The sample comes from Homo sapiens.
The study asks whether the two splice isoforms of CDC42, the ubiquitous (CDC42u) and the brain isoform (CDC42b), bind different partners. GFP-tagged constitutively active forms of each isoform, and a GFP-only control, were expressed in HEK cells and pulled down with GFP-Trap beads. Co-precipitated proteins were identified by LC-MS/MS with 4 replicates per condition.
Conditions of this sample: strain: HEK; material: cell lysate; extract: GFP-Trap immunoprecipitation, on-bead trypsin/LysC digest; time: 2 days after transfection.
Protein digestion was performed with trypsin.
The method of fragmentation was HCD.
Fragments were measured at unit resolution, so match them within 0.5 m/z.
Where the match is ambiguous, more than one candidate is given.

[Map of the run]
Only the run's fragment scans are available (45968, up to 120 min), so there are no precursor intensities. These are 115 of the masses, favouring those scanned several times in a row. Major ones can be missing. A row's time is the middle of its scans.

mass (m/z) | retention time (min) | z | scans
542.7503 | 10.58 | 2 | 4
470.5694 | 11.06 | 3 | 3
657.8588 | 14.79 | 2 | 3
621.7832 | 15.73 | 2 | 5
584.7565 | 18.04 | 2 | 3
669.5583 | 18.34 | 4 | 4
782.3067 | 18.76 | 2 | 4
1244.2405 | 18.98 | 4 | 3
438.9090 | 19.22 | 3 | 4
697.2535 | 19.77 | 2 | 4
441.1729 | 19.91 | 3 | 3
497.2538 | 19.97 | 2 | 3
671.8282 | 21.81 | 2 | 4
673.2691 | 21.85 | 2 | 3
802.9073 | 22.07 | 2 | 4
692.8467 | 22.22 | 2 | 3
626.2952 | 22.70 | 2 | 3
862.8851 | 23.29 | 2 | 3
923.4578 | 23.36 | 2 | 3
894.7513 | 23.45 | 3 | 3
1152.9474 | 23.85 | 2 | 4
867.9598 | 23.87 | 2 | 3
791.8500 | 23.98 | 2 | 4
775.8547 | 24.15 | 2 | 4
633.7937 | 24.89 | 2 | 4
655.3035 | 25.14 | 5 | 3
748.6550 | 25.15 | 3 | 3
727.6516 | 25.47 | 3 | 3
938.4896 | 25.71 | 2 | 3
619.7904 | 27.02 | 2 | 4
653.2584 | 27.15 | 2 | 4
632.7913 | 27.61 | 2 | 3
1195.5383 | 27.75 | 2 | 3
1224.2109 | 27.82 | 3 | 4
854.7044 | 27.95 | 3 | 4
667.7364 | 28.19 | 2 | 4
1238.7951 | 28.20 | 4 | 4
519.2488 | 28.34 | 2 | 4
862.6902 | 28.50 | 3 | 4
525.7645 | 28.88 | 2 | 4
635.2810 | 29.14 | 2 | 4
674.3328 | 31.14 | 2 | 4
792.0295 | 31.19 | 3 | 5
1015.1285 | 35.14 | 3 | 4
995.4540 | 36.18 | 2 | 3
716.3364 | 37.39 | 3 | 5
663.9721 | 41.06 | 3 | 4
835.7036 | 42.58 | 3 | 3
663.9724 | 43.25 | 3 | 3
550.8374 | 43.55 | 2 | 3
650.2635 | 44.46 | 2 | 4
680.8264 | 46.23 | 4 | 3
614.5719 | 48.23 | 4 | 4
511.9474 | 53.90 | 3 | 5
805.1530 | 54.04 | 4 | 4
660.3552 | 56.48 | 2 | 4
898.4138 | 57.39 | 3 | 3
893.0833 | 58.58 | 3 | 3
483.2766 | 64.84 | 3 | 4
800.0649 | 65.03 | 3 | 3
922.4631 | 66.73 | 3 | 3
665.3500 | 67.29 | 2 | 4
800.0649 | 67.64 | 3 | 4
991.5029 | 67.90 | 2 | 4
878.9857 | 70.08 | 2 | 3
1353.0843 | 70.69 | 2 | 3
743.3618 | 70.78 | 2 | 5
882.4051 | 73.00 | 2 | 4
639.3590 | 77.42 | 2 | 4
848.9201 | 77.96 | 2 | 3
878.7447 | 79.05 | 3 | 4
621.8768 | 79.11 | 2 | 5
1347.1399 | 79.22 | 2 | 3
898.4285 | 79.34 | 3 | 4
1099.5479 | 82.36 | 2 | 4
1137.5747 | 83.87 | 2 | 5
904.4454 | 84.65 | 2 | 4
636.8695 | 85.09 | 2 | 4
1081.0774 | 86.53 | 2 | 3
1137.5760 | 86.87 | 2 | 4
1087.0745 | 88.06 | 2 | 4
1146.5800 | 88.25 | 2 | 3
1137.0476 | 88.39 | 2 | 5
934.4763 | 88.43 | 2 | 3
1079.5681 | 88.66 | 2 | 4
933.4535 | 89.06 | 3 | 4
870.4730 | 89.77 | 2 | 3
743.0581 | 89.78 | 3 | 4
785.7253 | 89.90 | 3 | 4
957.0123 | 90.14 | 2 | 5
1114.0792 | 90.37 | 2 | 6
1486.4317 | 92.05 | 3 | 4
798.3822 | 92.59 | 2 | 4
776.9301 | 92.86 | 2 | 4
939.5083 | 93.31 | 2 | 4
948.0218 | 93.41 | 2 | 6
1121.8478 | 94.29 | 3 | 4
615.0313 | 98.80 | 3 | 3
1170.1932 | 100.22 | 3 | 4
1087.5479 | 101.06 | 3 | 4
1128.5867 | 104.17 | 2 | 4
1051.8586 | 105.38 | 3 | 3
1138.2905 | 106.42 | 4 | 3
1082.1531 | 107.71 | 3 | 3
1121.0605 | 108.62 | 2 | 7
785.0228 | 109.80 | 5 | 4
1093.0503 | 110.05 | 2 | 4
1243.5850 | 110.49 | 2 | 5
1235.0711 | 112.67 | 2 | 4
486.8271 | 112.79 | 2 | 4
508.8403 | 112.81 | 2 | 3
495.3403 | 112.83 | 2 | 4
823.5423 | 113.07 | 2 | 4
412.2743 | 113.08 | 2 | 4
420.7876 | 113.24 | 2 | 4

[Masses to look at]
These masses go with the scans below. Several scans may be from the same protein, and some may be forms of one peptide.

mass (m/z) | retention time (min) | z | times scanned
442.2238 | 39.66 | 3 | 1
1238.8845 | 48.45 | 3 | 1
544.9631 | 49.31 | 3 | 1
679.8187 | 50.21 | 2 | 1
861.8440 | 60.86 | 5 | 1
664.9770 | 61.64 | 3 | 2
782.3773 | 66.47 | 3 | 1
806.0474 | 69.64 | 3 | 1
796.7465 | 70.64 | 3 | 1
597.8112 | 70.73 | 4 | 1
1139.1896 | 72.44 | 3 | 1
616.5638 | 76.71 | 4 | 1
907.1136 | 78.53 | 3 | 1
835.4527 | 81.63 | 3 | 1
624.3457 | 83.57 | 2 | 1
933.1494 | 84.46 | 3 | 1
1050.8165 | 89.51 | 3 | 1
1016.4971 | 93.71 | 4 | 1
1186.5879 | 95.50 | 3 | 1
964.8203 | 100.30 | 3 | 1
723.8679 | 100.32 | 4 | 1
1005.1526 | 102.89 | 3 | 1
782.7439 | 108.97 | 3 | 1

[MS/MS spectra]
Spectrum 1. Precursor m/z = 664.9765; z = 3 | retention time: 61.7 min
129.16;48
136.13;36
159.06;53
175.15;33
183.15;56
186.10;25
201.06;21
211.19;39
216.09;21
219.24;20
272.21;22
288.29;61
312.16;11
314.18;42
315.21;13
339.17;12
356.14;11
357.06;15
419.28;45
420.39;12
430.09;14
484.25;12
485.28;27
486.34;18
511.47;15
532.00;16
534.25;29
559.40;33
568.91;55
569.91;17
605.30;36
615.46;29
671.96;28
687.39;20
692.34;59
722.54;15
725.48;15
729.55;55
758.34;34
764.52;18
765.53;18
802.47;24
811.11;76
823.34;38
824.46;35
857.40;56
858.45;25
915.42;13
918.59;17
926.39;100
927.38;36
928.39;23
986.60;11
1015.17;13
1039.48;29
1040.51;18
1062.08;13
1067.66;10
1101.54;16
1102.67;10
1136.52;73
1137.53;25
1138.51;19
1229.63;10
Possible identities:
- EKANEDAVPLCMSADFPR | probable, 90%
Assignments: 175.15 y1, 272.21 y2, 419.28 y3, 534.25 y4, 605.30 y5, 692.34 y6, 823.34 y7, 926.39 y8, 1039.48 y9, 1136.52 y10, 568.91 y10^2+, 687.39 b6, 758.34 b7, 857.40 b8, 1067.66 b10, 312.16 b3-NH3, 420.39 y3 iso1, 858.45 b8 iso1, 927.38 y8 iso1, 1040.51 y9 iso1, 1137.53 y10 iso1

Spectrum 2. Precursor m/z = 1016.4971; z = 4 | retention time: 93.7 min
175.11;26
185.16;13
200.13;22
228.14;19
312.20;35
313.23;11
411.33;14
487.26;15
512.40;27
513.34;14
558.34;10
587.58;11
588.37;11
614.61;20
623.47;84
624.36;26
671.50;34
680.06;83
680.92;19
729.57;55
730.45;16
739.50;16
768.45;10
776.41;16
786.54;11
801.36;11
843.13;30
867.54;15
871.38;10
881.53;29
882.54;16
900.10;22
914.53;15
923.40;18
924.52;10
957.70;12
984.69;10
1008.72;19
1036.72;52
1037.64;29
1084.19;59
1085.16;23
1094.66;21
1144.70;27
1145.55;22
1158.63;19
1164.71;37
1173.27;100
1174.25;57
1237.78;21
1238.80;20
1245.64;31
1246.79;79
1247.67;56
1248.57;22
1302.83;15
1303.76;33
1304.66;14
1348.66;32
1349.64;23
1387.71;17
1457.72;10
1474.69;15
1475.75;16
Possible identities:
- QVFAENKDEIALVLFGTDGTDN[+0.9840]PLSGGDQYQNITVHR | likely, 75%
Assignments: 175.11 y1, 312.20 y2, 411.33 y3, 512.40 y4, 739.50 y6, 867.54 y7, 1158.63 y9, 1387.71 y12, 1474.69 y13, 843.13 y15^2+, 1008.72 y18^2+, 1036.72 y19^2+, 1094.66 y20^2+, 1173.27 y22^2+, 1303.76 y24^2+, 228.14 b2, 1245.64 b11, 623.47 b11^2+, 680.06 b12^2+, 729.57 b13^2+, 1164.71 y22-H2O^2+, 558.34 b5-NH3, 914.53 b8-H2O, 200.13 a2, 1457.72 b13 or y13-NH3, 1475.75 y13 iso1

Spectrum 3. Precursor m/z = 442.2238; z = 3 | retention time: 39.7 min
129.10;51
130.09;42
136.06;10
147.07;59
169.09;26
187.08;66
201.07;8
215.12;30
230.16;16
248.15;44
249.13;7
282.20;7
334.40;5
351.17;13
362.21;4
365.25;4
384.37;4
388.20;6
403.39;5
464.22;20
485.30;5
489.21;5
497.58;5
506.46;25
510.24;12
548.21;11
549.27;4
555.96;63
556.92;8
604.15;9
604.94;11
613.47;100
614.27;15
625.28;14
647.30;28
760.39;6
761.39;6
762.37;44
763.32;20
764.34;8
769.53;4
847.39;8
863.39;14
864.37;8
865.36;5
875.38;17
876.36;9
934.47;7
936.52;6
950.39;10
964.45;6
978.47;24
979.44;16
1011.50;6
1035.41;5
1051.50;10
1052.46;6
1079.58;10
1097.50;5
Possible identities:
- VDVFREDLCTK | probable, 90%
Assignments: 147.07 y1, 248.15 y2, 351.17 y3, 464.22 y4, 1011.50 y8, 506.46 y8^2+, 555.96 y9^2+, 613.47 y10^2+, 215.12 b2, 129.10 y1-H2O, 230.16 y2-H2O, 847.39 y7-NH3, 187.08 a2

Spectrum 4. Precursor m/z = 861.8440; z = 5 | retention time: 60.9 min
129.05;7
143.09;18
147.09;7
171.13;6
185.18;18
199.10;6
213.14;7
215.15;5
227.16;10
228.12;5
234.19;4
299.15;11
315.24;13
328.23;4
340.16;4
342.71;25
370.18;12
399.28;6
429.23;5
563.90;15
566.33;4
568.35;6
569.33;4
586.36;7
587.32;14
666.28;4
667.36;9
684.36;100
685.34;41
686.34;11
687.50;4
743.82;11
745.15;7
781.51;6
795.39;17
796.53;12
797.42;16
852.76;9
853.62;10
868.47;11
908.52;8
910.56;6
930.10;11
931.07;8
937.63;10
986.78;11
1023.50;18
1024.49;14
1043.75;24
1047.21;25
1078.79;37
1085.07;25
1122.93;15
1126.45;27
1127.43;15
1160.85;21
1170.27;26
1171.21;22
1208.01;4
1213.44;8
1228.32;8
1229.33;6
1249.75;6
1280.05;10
Possible identities:
- AVQADGQVKECYQSHRDTIVLLCKPEPELNAAIPSANPAK selected as M+1 | probable, 90%
Assignments: 147.09 y1, 315.24 y3, 429.23 y4, 215.15 y4^2+, 587.32 y6, 684.36 y7, 342.71 y7^2+, 797.42 y8, 399.28 y8^2+, 868.47 y9, 171.13 b2, 299.15 b3, 370.18 b4, 743.82 b20^3+, 1228.32 b22^2+, 1280.05 b23^2+, 853.62 b23^3+, 1047.21 b28^3+, 1122.93 b30^3+, 1170.27 b32^3+, 129.05 y1-H2O, 666.28 y7-H2O, 667.36 y7-NH3, 143.09 a2, 685.34 y7 iso1

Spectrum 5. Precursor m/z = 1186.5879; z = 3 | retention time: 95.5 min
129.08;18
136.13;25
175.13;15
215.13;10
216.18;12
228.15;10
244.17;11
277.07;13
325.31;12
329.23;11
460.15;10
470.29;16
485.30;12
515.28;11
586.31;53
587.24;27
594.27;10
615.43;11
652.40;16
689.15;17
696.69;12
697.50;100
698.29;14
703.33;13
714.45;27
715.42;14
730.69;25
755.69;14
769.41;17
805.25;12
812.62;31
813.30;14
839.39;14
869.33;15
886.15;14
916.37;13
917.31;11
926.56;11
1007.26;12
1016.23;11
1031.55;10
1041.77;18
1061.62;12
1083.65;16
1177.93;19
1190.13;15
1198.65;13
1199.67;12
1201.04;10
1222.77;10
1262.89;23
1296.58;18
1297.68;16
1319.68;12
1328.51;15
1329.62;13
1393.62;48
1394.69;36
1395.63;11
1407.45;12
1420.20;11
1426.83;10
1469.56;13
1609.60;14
Possible identities:
- QFLRDVDWGEVDYLIVDTPPGTSDEHLSVVR | probable, 90%
Assignments: 175.13 y1, 460.15 y4, 839.39 y7, 1296.58 y12, 1393.62 y13, 697.50 y13^2+, 1609.60 y15, 805.25 y15^2+, 812.62 b13^2+, 1328.51 b11-NH3, 136.13 imm. Y, 1297.68 y12 iso1, 1329.62 b11-NH3 iso1, 1394.69 y13 iso1

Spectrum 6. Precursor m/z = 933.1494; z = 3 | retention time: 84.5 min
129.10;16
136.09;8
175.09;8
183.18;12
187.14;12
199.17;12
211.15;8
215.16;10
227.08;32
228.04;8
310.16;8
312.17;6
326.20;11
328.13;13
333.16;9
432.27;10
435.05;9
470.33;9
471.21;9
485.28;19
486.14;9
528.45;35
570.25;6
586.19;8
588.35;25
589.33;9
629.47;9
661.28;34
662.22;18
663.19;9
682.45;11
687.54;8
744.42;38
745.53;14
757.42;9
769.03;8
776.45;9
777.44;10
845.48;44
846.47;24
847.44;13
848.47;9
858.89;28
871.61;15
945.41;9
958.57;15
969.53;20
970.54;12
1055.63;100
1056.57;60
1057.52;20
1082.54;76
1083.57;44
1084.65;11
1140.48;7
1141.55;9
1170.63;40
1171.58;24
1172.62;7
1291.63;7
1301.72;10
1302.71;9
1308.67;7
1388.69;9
Possible identities:
- PEVKDLSEALPETSMDPITGVGVVASR | confident, 99%
Assignments: 175.09 y1, 333.16 y3, 432.27 y4, 588.35 y6, 687.54 y7, 744.42 y8, 845.48 y9, 958.57 y10, 1055.63 y11, 528.45 y11^2+, 1170.63 y12, 1301.72 y13, 1388.69 y14, 858.89 y17^2+, 227.08 b2, 326.20 b3, 682.45 b6, 969.53 b9, 485.28 b9^2+, 1082.54 b10, 1308.67 b12, 570.25 y6-H2O, 1291.63 b12-NH3, 199.17 a2, 589.33 y6 iso1, 846.47 y9 iso1, 970.54 b9 iso1, 1056.57 y11 iso1, 1083.57 b10 iso1, 1171.58 y12 iso1, 1302.71 y13 iso1

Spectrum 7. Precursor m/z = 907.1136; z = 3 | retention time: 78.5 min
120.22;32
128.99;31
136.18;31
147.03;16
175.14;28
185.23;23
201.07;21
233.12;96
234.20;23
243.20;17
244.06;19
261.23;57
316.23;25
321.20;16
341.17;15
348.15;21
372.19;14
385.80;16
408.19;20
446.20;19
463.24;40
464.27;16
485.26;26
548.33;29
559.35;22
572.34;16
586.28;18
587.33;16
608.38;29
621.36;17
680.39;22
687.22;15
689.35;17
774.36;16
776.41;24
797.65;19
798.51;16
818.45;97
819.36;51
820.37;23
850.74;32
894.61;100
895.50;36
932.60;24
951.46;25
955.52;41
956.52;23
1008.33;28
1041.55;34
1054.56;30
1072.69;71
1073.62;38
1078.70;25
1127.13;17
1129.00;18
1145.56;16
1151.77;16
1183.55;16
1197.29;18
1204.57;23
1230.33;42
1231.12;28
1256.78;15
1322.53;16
Possible identities:
- LFSDIENISEETSAEVHPISLSSSK | confident, 99%
Assignments: 147.03 y1, 321.20 y3, 408.19 y4, 608.38 y6, 818.45 y8, 955.52 y9, 1054.56 y10, 1183.55 y11, 850.74 y16^2+, 894.61 y17^2+, 1008.33 y19^2+, 1072.69 y20^2+, 1129.00 y21^2+, 1230.33 y23^2+, 348.15 b3, 463.24 b4, 932.60 b8, 243.20 b2-H2O, 233.12 a2, 548.33 a5, 261.23 b2 or y5^2+, 951.46 b17^2+ or y18^2+, 120.22 imm. F, 464.27 b4 iso1, 956.52 y9 iso1

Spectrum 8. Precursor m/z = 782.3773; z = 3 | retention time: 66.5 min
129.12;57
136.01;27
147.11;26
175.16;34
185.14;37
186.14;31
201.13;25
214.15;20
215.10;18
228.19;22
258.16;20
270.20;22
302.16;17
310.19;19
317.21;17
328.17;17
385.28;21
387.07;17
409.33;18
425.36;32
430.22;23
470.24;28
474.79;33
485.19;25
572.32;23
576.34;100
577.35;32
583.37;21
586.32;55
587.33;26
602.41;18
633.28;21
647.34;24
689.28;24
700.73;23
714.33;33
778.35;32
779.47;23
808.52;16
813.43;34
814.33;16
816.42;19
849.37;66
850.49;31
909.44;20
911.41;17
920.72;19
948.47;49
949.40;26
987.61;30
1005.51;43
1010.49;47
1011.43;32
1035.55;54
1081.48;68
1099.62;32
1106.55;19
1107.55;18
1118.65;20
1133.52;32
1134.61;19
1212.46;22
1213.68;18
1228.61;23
Possible identities:
- VRYAACNAVGQMATDFAPGFQK | probable, 90%
Assignments: 147.11 y1, 576.34 y5, 647.34 y6, 909.44 y8, 1010.49 y9, 1081.48 y10, 1212.46 y11, 778.35 b7, 849.37 b8, 425.36 b8^2+, 948.47 b9, 474.79 b9^2+, 1005.51 b10, 1133.52 b11, 633.28 b12^2+, 258.16 y2-NH3, 228.19 a2, 136.01 imm. Y, 577.35 y5 iso1, 850.49 b8 iso1, 949.40 b9 iso1, 1011.43 y9 iso1, 1134.61 b11 iso1

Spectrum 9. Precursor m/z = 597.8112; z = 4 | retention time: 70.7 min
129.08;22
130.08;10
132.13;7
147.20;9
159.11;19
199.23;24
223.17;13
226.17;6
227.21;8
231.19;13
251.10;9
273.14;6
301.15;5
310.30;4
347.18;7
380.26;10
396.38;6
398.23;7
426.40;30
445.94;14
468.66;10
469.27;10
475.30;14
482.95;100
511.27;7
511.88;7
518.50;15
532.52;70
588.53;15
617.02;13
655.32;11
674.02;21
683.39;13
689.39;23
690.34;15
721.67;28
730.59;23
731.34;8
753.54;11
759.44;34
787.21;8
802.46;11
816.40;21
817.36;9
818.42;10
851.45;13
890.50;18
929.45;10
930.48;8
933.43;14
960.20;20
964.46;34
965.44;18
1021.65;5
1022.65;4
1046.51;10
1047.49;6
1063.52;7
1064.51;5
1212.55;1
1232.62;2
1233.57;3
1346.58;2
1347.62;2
Possible identities:
- ILDKCNEIINWLDKNQTAEK | probable, 90%
Assignments: 147.20 y1, 347.18 y3, 818.42 y7, 933.43 y8, 1046.51 y9, 1232.62 y10, 617.02 y10^2+, 1346.58 y11, 674.02 y11^2+, 730.59 y12^2+, 787.21 y13^2+, 851.45 y14^2+, 960.20 y16^2+, 683.39 y17^3+, 759.44 y19^3+, 227.21 b2, 816.40 b7, 929.45 b8, 1021.65 b17^2+, 129.08 y1-H2O, 199.23 a2, 721.67 y18^3+ or y12-H2O^2+, 159.11 imm. W, 817.36 b7 iso1, 1047.49 y9 iso1

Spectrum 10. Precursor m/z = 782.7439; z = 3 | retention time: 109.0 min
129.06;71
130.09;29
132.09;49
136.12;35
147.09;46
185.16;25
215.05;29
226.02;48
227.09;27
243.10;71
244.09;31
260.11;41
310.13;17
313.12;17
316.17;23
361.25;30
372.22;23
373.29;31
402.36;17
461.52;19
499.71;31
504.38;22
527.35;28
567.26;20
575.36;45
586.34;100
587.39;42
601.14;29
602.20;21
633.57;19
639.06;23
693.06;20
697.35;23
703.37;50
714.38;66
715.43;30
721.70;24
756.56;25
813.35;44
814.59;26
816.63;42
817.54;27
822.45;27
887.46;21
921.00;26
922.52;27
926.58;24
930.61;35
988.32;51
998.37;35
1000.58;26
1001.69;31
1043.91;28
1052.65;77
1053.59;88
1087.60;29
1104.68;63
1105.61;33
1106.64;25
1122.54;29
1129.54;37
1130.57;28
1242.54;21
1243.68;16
Possible identities:
- NQEDLLREMISSNIQAMIIK | confident, 99%
Assignments: 147.09 y1, 260.11 y2, 373.29 y3, 504.38 y4, 575.36 y5, 703.37 y6, 816.63 y7, 1104.68 y10, 988.32 y17^2+, 1052.65 y18^2+, 243.10 b2, 372.22 b3, 998.37 b8, 499.71 b8^2+, 1129.54 b9, 1242.54 b10, 822.45 b14^2+, 129.06 y1-H2O, 1000.58 y9-NH3, 1087.60 y10-NH3, 215.05 a2, 930.61 y8 or y16^2+, 1105.61 y10 iso1, 1130.57 b9 iso1, 1243.68 b10 iso1

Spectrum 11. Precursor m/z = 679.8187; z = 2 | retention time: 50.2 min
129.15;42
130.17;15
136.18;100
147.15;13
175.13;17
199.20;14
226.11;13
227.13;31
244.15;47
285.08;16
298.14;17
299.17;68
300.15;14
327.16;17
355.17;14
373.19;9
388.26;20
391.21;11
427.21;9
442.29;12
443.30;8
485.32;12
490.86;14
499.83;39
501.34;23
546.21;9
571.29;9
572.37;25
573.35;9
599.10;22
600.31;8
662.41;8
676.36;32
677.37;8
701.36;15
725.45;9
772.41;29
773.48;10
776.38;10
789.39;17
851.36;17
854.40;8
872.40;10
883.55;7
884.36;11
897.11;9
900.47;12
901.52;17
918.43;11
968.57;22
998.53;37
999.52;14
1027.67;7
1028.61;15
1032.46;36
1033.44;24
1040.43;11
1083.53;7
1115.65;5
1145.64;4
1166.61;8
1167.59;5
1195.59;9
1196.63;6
Possible identities:
- YYDQICSIEPK | probable, 90%
Assignments: 147.15 y1, 244.15 y2, 373.19 y3, 573.35 y5, 676.36 y6, 789.39 y7, 1032.46 y9, 1195.59 y10, 327.16 b2, 442.29 b3, 1115.65 b9, 129.15 y1-H2O, 226.11 y2-H2O, 227.13 y2-NH3, 355.17 y3-H2O, 772.41 y7-NH3, 900.47 y8-NH3, 299.17 a2, 677.37 y6 iso1, 773.48 y7-NH3 iso1, 1033.44 y9 iso1, 1196.63 y10 iso1

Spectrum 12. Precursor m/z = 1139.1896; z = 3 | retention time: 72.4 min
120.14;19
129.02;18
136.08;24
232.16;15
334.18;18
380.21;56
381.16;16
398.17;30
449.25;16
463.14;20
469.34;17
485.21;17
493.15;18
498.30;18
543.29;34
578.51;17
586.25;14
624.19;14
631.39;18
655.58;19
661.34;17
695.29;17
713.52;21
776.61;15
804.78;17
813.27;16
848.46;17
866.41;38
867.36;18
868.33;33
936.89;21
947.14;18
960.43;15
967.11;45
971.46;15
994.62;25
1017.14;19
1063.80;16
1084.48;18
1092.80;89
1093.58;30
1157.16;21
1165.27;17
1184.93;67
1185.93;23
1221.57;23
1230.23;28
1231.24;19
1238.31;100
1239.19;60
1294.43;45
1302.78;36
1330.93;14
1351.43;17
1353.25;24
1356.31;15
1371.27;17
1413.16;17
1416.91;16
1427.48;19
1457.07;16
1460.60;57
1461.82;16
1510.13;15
Possible identities:
- YSFVSEVEPNDTDPLDSNVANQKPFESGSDK | probable, 90%
Assignments: 493.15 y5, 866.41 y8, 994.62 y9, 804.78 y15^2+, 967.11 y18^2+, 1238.31 y23^2+, 1302.78 y24^2+, 1416.91 y26^2+, 1460.60 y27^2+, 1510.13 y28^2+, 398.17 b3, 713.52 b6, 848.46 y8-H2O, 380.21 b3-H2O, 695.29 b6-H2O, 469.34 a4, 120.14 imm. F, 136.08 imm. Y, 381.16 b3-H2O iso1, 867.36 y8 iso1

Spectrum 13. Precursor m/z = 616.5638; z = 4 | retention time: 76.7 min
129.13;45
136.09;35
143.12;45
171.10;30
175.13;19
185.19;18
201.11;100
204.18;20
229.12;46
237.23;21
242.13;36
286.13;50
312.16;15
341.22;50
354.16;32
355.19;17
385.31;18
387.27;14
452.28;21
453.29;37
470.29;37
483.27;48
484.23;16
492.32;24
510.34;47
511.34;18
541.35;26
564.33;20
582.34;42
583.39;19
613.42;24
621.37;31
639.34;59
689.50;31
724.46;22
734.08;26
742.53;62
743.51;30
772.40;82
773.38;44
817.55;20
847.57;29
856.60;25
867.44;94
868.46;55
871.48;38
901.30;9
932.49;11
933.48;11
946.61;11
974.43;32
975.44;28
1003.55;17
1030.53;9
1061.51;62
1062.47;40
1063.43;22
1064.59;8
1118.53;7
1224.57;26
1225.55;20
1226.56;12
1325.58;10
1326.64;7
Possible identities:
- [+42.0106]-SKGPAVGIDLGTTYSCVGVFQHGK | probable, 90%
Assignments: 204.18 y2, 341.22 y3, 171.10 y3^2+, 772.40 y7, 871.48 y8, 974.43 y9, 1061.51 y10, 1224.57 y11, 1325.58 y12, 742.53 y14^2+, 856.60 y16^2+, 483.27 b5, 242.13 b5^2+, 582.34 b6, 639.34 b7, 867.44 b9, 129.13 y1-H2O, 452.28 y4-NH3, 847.57 y16-H2O^2+, 932.49 y18-H2O^2+, 564.33 b6-H2O, 621.37 b7-H2O, 724.46 a8, 136.09 imm. Y, 484.23 b5 iso1, 583.39 b6 iso1, 773.38 y7 iso1, 868.46 b9 iso1, 1062.47 y10 iso1, 1225.55 y11 iso1, 1326.64 y12 iso1

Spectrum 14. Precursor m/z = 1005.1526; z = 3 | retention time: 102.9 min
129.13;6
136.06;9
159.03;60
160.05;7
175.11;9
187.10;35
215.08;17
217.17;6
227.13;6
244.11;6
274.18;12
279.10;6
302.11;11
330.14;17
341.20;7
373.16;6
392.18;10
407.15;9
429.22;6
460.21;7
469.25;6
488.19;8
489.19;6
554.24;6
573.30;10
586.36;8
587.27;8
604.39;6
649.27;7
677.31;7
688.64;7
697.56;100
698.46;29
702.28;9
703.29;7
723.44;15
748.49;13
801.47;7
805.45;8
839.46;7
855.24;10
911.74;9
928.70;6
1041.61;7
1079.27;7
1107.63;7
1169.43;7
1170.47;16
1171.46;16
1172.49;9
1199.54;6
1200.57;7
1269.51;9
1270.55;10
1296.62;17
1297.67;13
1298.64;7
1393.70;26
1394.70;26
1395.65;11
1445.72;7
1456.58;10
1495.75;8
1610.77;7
Against scan 5, the neutral mass is about 544.31 Da lighter. Shared peaks include that scan's y1, y4, y7, y12, y13, y13^2+ and y15^2+.
Possible identities:
- DVDWGEVDYLIVDTPPGTSDEHLSVVR | confident, 99%
Assignments: 175.11 y1, 274.18 y2, 373.16 y3, 460.21 y4, 839.46 y7, 1041.61 y9, 1199.54 y11, 1296.62 y12, 1393.70 y13, 697.56 y13^2+, 805.45 y15^2+, 855.24 y16^2+, 911.74 y17^2+, 215.08 b2, 330.14 b3, 702.28 b6, 801.47 b7, 187.10 a2, 302.11 a3, 488.19 a4, 573.30 y5 or b5, 136.06 imm. Y, 159.03 imm. W, 1297.67 y12 iso1, 1394.70 y13 iso1

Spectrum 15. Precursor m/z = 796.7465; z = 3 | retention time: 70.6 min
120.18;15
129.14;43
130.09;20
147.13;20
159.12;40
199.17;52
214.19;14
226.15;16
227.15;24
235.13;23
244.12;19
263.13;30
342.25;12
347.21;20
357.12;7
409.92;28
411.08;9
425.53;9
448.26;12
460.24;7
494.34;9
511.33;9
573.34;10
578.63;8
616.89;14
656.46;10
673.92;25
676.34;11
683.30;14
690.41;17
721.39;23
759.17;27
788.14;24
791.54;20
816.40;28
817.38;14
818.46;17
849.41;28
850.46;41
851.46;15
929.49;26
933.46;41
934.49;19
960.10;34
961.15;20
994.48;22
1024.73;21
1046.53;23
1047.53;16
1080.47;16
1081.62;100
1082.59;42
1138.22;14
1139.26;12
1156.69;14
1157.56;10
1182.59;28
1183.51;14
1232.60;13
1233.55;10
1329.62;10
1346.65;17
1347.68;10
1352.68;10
The same neutral mass as scan 9, at another charge and at about the same time. The peaks in common include scan 9's y9, y10, y10^2+, y11, y11^2+, y16^2+, y17^3+ and y19^3+.
Possible identities:
- ILDKCNEIINWLDKNQTAEK | probable, 90%
Assignments: 147.13 y1, 347.21 y3, 448.26 y4, 690.41 y6, 818.46 y7, 409.92 y7^2+, 933.46 y8, 1046.53 y9, 1232.60 y10, 616.89 y10^2+, 1346.65 y11, 673.92 y11^2+, 960.10 y16^2+, 683.30 y17^3+, 1081.62 y18^2+, 1138.22 y19^2+, 759.17 y19^3+, 227.15 b2, 342.25 b3, 573.34 b5, 816.40 b7, 929.49 b8, 1156.69 b10, 578.63 b10^2+, 129.14 y1-H2O, 1329.62 y11-NH3, 199.17 a2, 721.39 y12-H2O^2+ or y18^3+, 159.12 imm. W, 817.38 b7 iso1, 934.49 y8 iso1, 1047.53 y9 iso1, 1157.56 b10 iso1, 1233.55 y10 iso1, 1347.68 y11 iso1

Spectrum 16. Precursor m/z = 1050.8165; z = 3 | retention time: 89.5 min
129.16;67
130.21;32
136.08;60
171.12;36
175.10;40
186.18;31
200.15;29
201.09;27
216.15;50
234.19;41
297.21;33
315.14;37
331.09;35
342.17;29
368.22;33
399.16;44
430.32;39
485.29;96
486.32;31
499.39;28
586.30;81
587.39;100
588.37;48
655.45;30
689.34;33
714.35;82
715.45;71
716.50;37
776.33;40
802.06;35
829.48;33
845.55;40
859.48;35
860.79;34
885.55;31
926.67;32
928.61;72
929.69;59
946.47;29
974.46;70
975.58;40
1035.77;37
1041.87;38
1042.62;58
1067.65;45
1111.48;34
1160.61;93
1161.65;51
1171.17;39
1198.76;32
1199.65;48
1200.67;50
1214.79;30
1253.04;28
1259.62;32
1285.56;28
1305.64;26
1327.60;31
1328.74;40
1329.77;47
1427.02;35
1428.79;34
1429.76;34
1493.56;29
Possible identities:
- SSGDGTEWDKDDLSPTAEVWDVDQGLISK | probable, 90%
Assignments: 234.19 y2, 859.48 y8, 974.46 y9, 1160.61 y10, 1259.62 y11, 829.48 y15^2+, 175.10 b2, 1493.56 b14, 946.47 b18^2+, 129.16 y1-H2O, 499.39 y5-H2O, 975.58 y9 iso1, 1161.65 y10 iso1

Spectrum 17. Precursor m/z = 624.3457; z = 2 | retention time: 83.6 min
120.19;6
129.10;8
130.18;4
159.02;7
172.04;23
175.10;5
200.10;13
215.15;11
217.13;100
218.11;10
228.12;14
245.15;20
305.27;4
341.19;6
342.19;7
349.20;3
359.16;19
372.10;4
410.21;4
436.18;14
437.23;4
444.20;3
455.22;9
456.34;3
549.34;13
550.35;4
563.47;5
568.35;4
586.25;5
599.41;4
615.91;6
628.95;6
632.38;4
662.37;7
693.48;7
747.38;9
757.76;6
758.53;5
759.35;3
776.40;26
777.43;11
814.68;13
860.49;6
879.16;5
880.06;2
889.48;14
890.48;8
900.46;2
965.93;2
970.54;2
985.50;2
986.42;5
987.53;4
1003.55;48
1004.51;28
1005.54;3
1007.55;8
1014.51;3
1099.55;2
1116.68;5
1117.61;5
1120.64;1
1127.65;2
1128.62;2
Possible identities:
- MININILSVCK | probable, 90%
Assignments: 349.20 y3, 436.18 y4, 549.34 y5, 662.37 y6, 776.40 y7, 889.48 y8, 1003.55 y9, 1116.68 y10, 245.15 b2, 359.16 b3, 586.25 b5, 129.10 y1-H2O, 985.50 y9-H2O, 986.42 y9-NH3, 228.12 b2-NH3, 341.19 b3-H2O, 342.19 b3-NH3, 455.22 b4-NH3, 568.35 b5-H2O, 217.13 a2, 444.20 a4, 437.23 y4 iso1, 456.34 b4-NH3 iso1, 550.35 y5 iso1, 777.43 y7 iso1, 890.48 y8 iso1, 987.53 y9-NH3 iso1, 1004.51 y9 iso1, 1117.61 y10 iso1

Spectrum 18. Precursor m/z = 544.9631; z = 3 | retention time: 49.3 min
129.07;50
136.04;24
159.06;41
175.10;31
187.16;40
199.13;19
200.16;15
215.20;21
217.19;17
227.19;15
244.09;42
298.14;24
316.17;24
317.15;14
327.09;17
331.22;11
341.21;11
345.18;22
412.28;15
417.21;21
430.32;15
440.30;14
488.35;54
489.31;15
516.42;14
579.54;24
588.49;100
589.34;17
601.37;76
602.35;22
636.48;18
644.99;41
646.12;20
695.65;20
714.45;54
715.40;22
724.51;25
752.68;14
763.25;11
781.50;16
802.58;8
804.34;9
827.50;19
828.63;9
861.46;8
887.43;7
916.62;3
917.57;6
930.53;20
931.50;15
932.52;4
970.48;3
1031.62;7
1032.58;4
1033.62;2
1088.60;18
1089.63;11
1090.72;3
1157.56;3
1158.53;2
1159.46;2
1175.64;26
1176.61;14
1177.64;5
Possible identities:
- AGDTLSGTCLLIANKR | probable, 90%
Assignments: 175.10 y1, 417.21 y3, 488.35 y4, 601.37 y5, 714.45 y6, 827.50 y7, 930.53 y8, 1031.62 y9, 516.42 y9^2+, 1088.60 y10, 1175.64 y11, 588.49 y11^2+, 644.99 y12^2+, 695.65 y13^2+, 781.50 y15^2+, 129.07 b2, 244.09 b3, 345.18 b4, 1157.56 y11-H2O, 327.09 b4-H2O, 440.30 b5-H2O, 430.32 y12^3+ or a5, 489.31 y4 iso1, 715.40 y6 iso1, 828.63 y7 iso1, 931.50 y8 iso1, 1089.63 y10 iso1, 1158.53 y11-H2O iso1, 1176.61 y11 iso1

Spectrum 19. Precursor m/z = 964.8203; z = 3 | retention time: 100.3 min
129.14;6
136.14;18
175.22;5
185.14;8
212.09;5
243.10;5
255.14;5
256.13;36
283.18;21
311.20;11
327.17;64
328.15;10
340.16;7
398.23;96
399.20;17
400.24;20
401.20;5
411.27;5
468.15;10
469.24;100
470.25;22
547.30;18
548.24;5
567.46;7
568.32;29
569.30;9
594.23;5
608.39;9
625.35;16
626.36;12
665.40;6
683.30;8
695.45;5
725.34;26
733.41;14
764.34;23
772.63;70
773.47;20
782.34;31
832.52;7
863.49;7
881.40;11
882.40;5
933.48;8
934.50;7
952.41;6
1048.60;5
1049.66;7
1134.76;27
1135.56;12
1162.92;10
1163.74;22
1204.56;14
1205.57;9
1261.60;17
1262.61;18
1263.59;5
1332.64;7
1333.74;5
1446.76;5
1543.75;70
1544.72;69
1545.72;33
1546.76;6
Possible identities:
- [+42.0106]-AAAAAAVGPGAGGAGSAVPGGAGPCATVSVFPGAR | probable, 90%
Assignments: 175.22 y1, 400.24 y4, 547.30 y5, 733.41 y7, 832.52 y8, 933.48 y9, 1204.56 y12, 1261.60 y13, 1332.64 y14, 695.45 y15^2+, 1543.75 y17, 772.63 y17^2+, 1134.76 y27^2+, 1162.92 y28^2+, 185.14 b2, 256.13 b3, 327.17 b4, 398.23 b5, 469.24 b6, 568.32 b7, 625.35 b8, 1048.60 y25-H2O^2+, 399.20 b5 iso1, 401.20 y4 iso1, 470.25 b6 iso1, 548.24 y5 iso1, 569.30 b7 iso1, 1205.57 y12 iso1, 1333.74 y14 iso1, 1544.72 y17 iso1

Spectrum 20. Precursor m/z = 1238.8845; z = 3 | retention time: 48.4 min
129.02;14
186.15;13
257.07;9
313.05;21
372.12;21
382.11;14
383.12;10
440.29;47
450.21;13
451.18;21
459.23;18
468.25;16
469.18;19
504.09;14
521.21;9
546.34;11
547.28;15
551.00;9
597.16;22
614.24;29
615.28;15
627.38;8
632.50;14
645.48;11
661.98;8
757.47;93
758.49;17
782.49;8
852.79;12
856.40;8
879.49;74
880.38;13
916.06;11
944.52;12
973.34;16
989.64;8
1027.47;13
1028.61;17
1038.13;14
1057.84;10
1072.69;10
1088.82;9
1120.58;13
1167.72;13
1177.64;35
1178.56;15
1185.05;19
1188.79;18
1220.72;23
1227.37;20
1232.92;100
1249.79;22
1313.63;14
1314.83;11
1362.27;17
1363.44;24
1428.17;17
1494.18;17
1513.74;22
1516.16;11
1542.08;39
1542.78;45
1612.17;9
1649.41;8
Possible identities:
- QGSGSSQPMEVQEGYGFGSGDDPYSSAEPHVSGVKR selected as M+1 | likely, 80%
- QGSGSSQPMEVQ[+0.9840]EGYGFGSGDDPYSSAEPHVSGVKR | unlikely, 10%
The extra dalton could be deamidation or an isotope peak.
Assignments (best match): 459.23 y4, 546.34 y5, 645.48 y6, 782.49 y7, 879.49 y8, 440.29 y8^2+, 1513.74 y14, 757.47 y14^2+, 944.52 y18^2+, 973.34 y19^2+, 1185.05 y23^2+, 1249.79 y24^2+, 1313.63 y25^2+, 1363.44 y26^2+, 1542.08 y29^2+, 1649.41 y31^2+, 186.15 b2, 504.09 b6, 313.05 b4-NH3, 614.24 b7-H2O, 627.38 y6-H2O or y12^2+, 1232.92 p-H2O^3+, 615.28 b7-H2O iso1, 880.38 y8 iso1

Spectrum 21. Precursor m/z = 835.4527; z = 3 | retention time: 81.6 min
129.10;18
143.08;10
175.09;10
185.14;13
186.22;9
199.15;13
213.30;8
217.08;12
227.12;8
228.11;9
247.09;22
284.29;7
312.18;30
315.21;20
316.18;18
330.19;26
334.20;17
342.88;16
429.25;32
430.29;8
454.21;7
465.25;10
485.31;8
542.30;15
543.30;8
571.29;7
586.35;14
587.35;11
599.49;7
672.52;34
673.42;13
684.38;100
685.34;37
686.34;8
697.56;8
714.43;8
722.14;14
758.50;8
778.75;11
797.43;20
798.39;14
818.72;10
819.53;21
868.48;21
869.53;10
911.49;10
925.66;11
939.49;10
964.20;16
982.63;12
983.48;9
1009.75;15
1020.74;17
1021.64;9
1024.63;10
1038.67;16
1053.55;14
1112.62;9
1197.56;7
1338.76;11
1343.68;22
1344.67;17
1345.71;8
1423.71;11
Possible identities:
- DTIVLLCKPEPELNAAIPSANPAK | probable, 90%
Assignments: 315.21 y3, 587.35 y6, 684.38 y7, 342.88 y7^2+, 797.43 y8, 868.48 y9, 939.49 y10, 1053.55 y11, 925.66 y18^2+, 217.08 b2, 330.19 b3, 542.30 b5, 758.50 b7, 1112.62 b10, 1338.76 b12, 911.49 b17^2+, 129.10 y1-H2O, 199.15 b2-H2O, 312.18 b3-H2O, 429.25 y4 or b4, 1038.67 y20^2+ or b20^2+, 685.34 y7 iso1

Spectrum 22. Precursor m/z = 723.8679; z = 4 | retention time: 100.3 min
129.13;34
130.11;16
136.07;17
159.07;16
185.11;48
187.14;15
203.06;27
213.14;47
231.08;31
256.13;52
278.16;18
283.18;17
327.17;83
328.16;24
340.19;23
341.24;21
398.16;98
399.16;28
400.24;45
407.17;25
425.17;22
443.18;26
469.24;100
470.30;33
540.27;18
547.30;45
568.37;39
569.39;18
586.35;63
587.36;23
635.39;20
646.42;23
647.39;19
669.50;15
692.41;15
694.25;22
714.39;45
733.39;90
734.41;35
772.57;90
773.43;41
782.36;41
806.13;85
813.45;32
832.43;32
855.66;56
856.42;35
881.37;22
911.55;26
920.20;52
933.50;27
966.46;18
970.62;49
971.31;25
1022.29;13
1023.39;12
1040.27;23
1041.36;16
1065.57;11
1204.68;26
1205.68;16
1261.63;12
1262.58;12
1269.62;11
The same neutral mass as scan 19, at another charge and at about the same time. Recurring here: that scan's y4, y5, y7, y8, y9, y12, y13 and y17^2+.
Possible identities:
- [+42.0106]-AAAAAAVGPGAGGAGSAVPGGAGPCATVSVFPGAR | probable, 90%
Assignments: 400.24 y4, 547.30 y5, 646.42 y6, 733.39 y7, 832.43 y8, 933.50 y9, 1204.68 y12, 1261.63 y13, 772.57 y17^2+, 185.11 b2, 256.13 b3, 327.17 b4, 398.16 b5, 469.24 b6, 568.37 b7, 540.27 a7, 1022.29 y24^2+ or b27-H2O^2+, 399.16 b5 iso1, 470.30 b6 iso1, 569.39 b7 iso1, 734.41 y7 iso1, 1205.68 y12 iso1, 1262.58 y13 iso1

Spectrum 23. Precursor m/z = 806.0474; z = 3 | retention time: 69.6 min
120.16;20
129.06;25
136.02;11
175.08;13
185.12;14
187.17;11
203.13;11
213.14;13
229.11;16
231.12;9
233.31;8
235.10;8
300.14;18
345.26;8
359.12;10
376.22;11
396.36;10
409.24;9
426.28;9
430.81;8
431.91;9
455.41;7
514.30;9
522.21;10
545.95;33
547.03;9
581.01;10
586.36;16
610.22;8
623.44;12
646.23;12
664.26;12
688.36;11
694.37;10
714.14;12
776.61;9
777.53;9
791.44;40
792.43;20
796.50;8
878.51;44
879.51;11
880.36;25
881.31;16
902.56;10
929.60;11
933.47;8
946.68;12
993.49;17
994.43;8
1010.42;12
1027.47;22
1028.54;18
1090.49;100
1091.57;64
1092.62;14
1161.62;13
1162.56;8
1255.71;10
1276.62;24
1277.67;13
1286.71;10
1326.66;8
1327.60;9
Possible identities:
- NCDKGQSFFIDAPDSPATLAYR | probable, 90%
Assignments: 175.08 y1, 409.24 y3, 522.21 y4, 623.44 y5, 694.37 y6, 791.44 y7, 396.36 y7^2+, 878.51 y8, 993.49 y9, 1090.49 y10, 545.95 y10^2+, 1161.62 y11, 1276.62 y12, 231.12 b4^2+, 646.23 b6, 880.36 b8, 1027.47 b9, 514.30 b9^2+, 1326.66 b12, 664.26 b12^2+, 1010.42 b9-NH3, 120.16 imm. F, 136.02 imm. Y, 792.43 y7 iso1, 879.51 y8 iso1, 881.31 b8 iso1, 994.43 y9 iso1, 1028.54 b9 iso1, 1091.57 y10 iso1, 1162.56 y11 iso1, 1277.67 y12 iso1

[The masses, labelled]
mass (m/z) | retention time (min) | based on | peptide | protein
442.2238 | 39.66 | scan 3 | VDVFREDLCTK | PSME1
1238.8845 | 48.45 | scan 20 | QGSGSSQPMEVQEGYGFGSGDDPYSSAEPHVSGVKR selected as M+1 (uncertain) | TRIM28
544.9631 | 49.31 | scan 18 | AGDTLSGTCLLIANKR | CARM1
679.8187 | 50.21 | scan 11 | YYDQICSIEPK | PDCD6IP
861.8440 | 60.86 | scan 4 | AVQADGQVKECYQSHRDTIVLLCKPEPELNAAIPSANPAK selected as M+1 | PDCD6IP
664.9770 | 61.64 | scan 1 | EKANEDAVPLCMSADFPR | FTO
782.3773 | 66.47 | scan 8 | VRYAACNAVGQMATDFAPGFQK | IPO5
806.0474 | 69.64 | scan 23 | NCDKGQSFFIDAPDSPATLAYR | NUBP1
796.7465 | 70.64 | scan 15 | ILDKCNEIINWLDKNQTAEK | HSPA8
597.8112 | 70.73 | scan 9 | ILDKCNEIINWLDKNQTAEK | HSPA8
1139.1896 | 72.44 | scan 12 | YSFVSEVEPNDTDPLDSNVANQKPFESGSDK | BRCA2
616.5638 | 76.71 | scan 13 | [+42.0106]-SKGPAVGIDLGTTYSCVGVFQHGK | HSPA8
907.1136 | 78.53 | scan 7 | LFSDIENISEETSAEVHPISLSSSK | BRCA2
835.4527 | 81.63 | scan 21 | DTIVLLCKPEPELNAAIPSANPAK | PDCD6IP
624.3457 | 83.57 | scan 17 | MININILSVCK | HSD17B12
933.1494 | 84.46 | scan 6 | PEVKDLSEALPETSMDPITGVGVVASR | MVB12B
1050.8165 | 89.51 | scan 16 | SSGDGTEWDKDDLSPTAEVWDVDQGLISK | STRN3
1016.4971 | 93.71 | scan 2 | QVFAENKDEIALVLFGTDGTDN[+0.9840]PLSGGDQYQNITVHR (uncertain) | XRCC5, if the peptide is right
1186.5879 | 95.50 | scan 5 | QFLRDVDWGEVDYLIVDTPPGTSDEHLSVVR | NUBP1
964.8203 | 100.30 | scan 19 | [+42.0106]-AAAAAAVGPGAGGAGSAVPGGAGPCATVSVFPGAR | CARM1
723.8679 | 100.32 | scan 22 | [+42.0106]-AAAAAAVGPGAGGAGSAVPGGAGPCATVSVFPGAR | CARM1
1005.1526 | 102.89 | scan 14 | DVDWGEVDYLIVDTPPGTSDEHLSVVR | NUBP1
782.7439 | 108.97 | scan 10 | NQEDLLREMISSNIQAMIIK | DPH6

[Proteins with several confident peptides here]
- Scans 4, 11 and 21: 3 peptides of Programmed cell death 6-interacting protein (PDCD6IP, Q8WUM4). These scans cover residues 71-81 and 502-541 of its 868 residues.
- Scans 5, 14 and 23: 3 peptides of Cytosolic Fe-S cluster assembly factor NUBP1 (NUBP1, P53384). These scans cover residues 155-185 and 276-297 of its 320 residues.
- Scans 7 and 12: 2 peptides of Breast cancer type 2 susceptibility protein (BRCA2, P51587). These scans cover residues 352-382 and 1240-1264 of its 3418 residues.
- Scans 9, 13 and 15: 2 peptides of Heat shock cognate 71 kDa protein (HSPA8, P11142). These scans cover residues 2-25 and 570-589 of its 646 residues.
- Scans 18, 19 and 22: 2 peptides of Histone-arginine methyltransferase CARM1 (CARM1, Q86X55). These scans cover residues 2-36 and 430-445 of its 608 residues.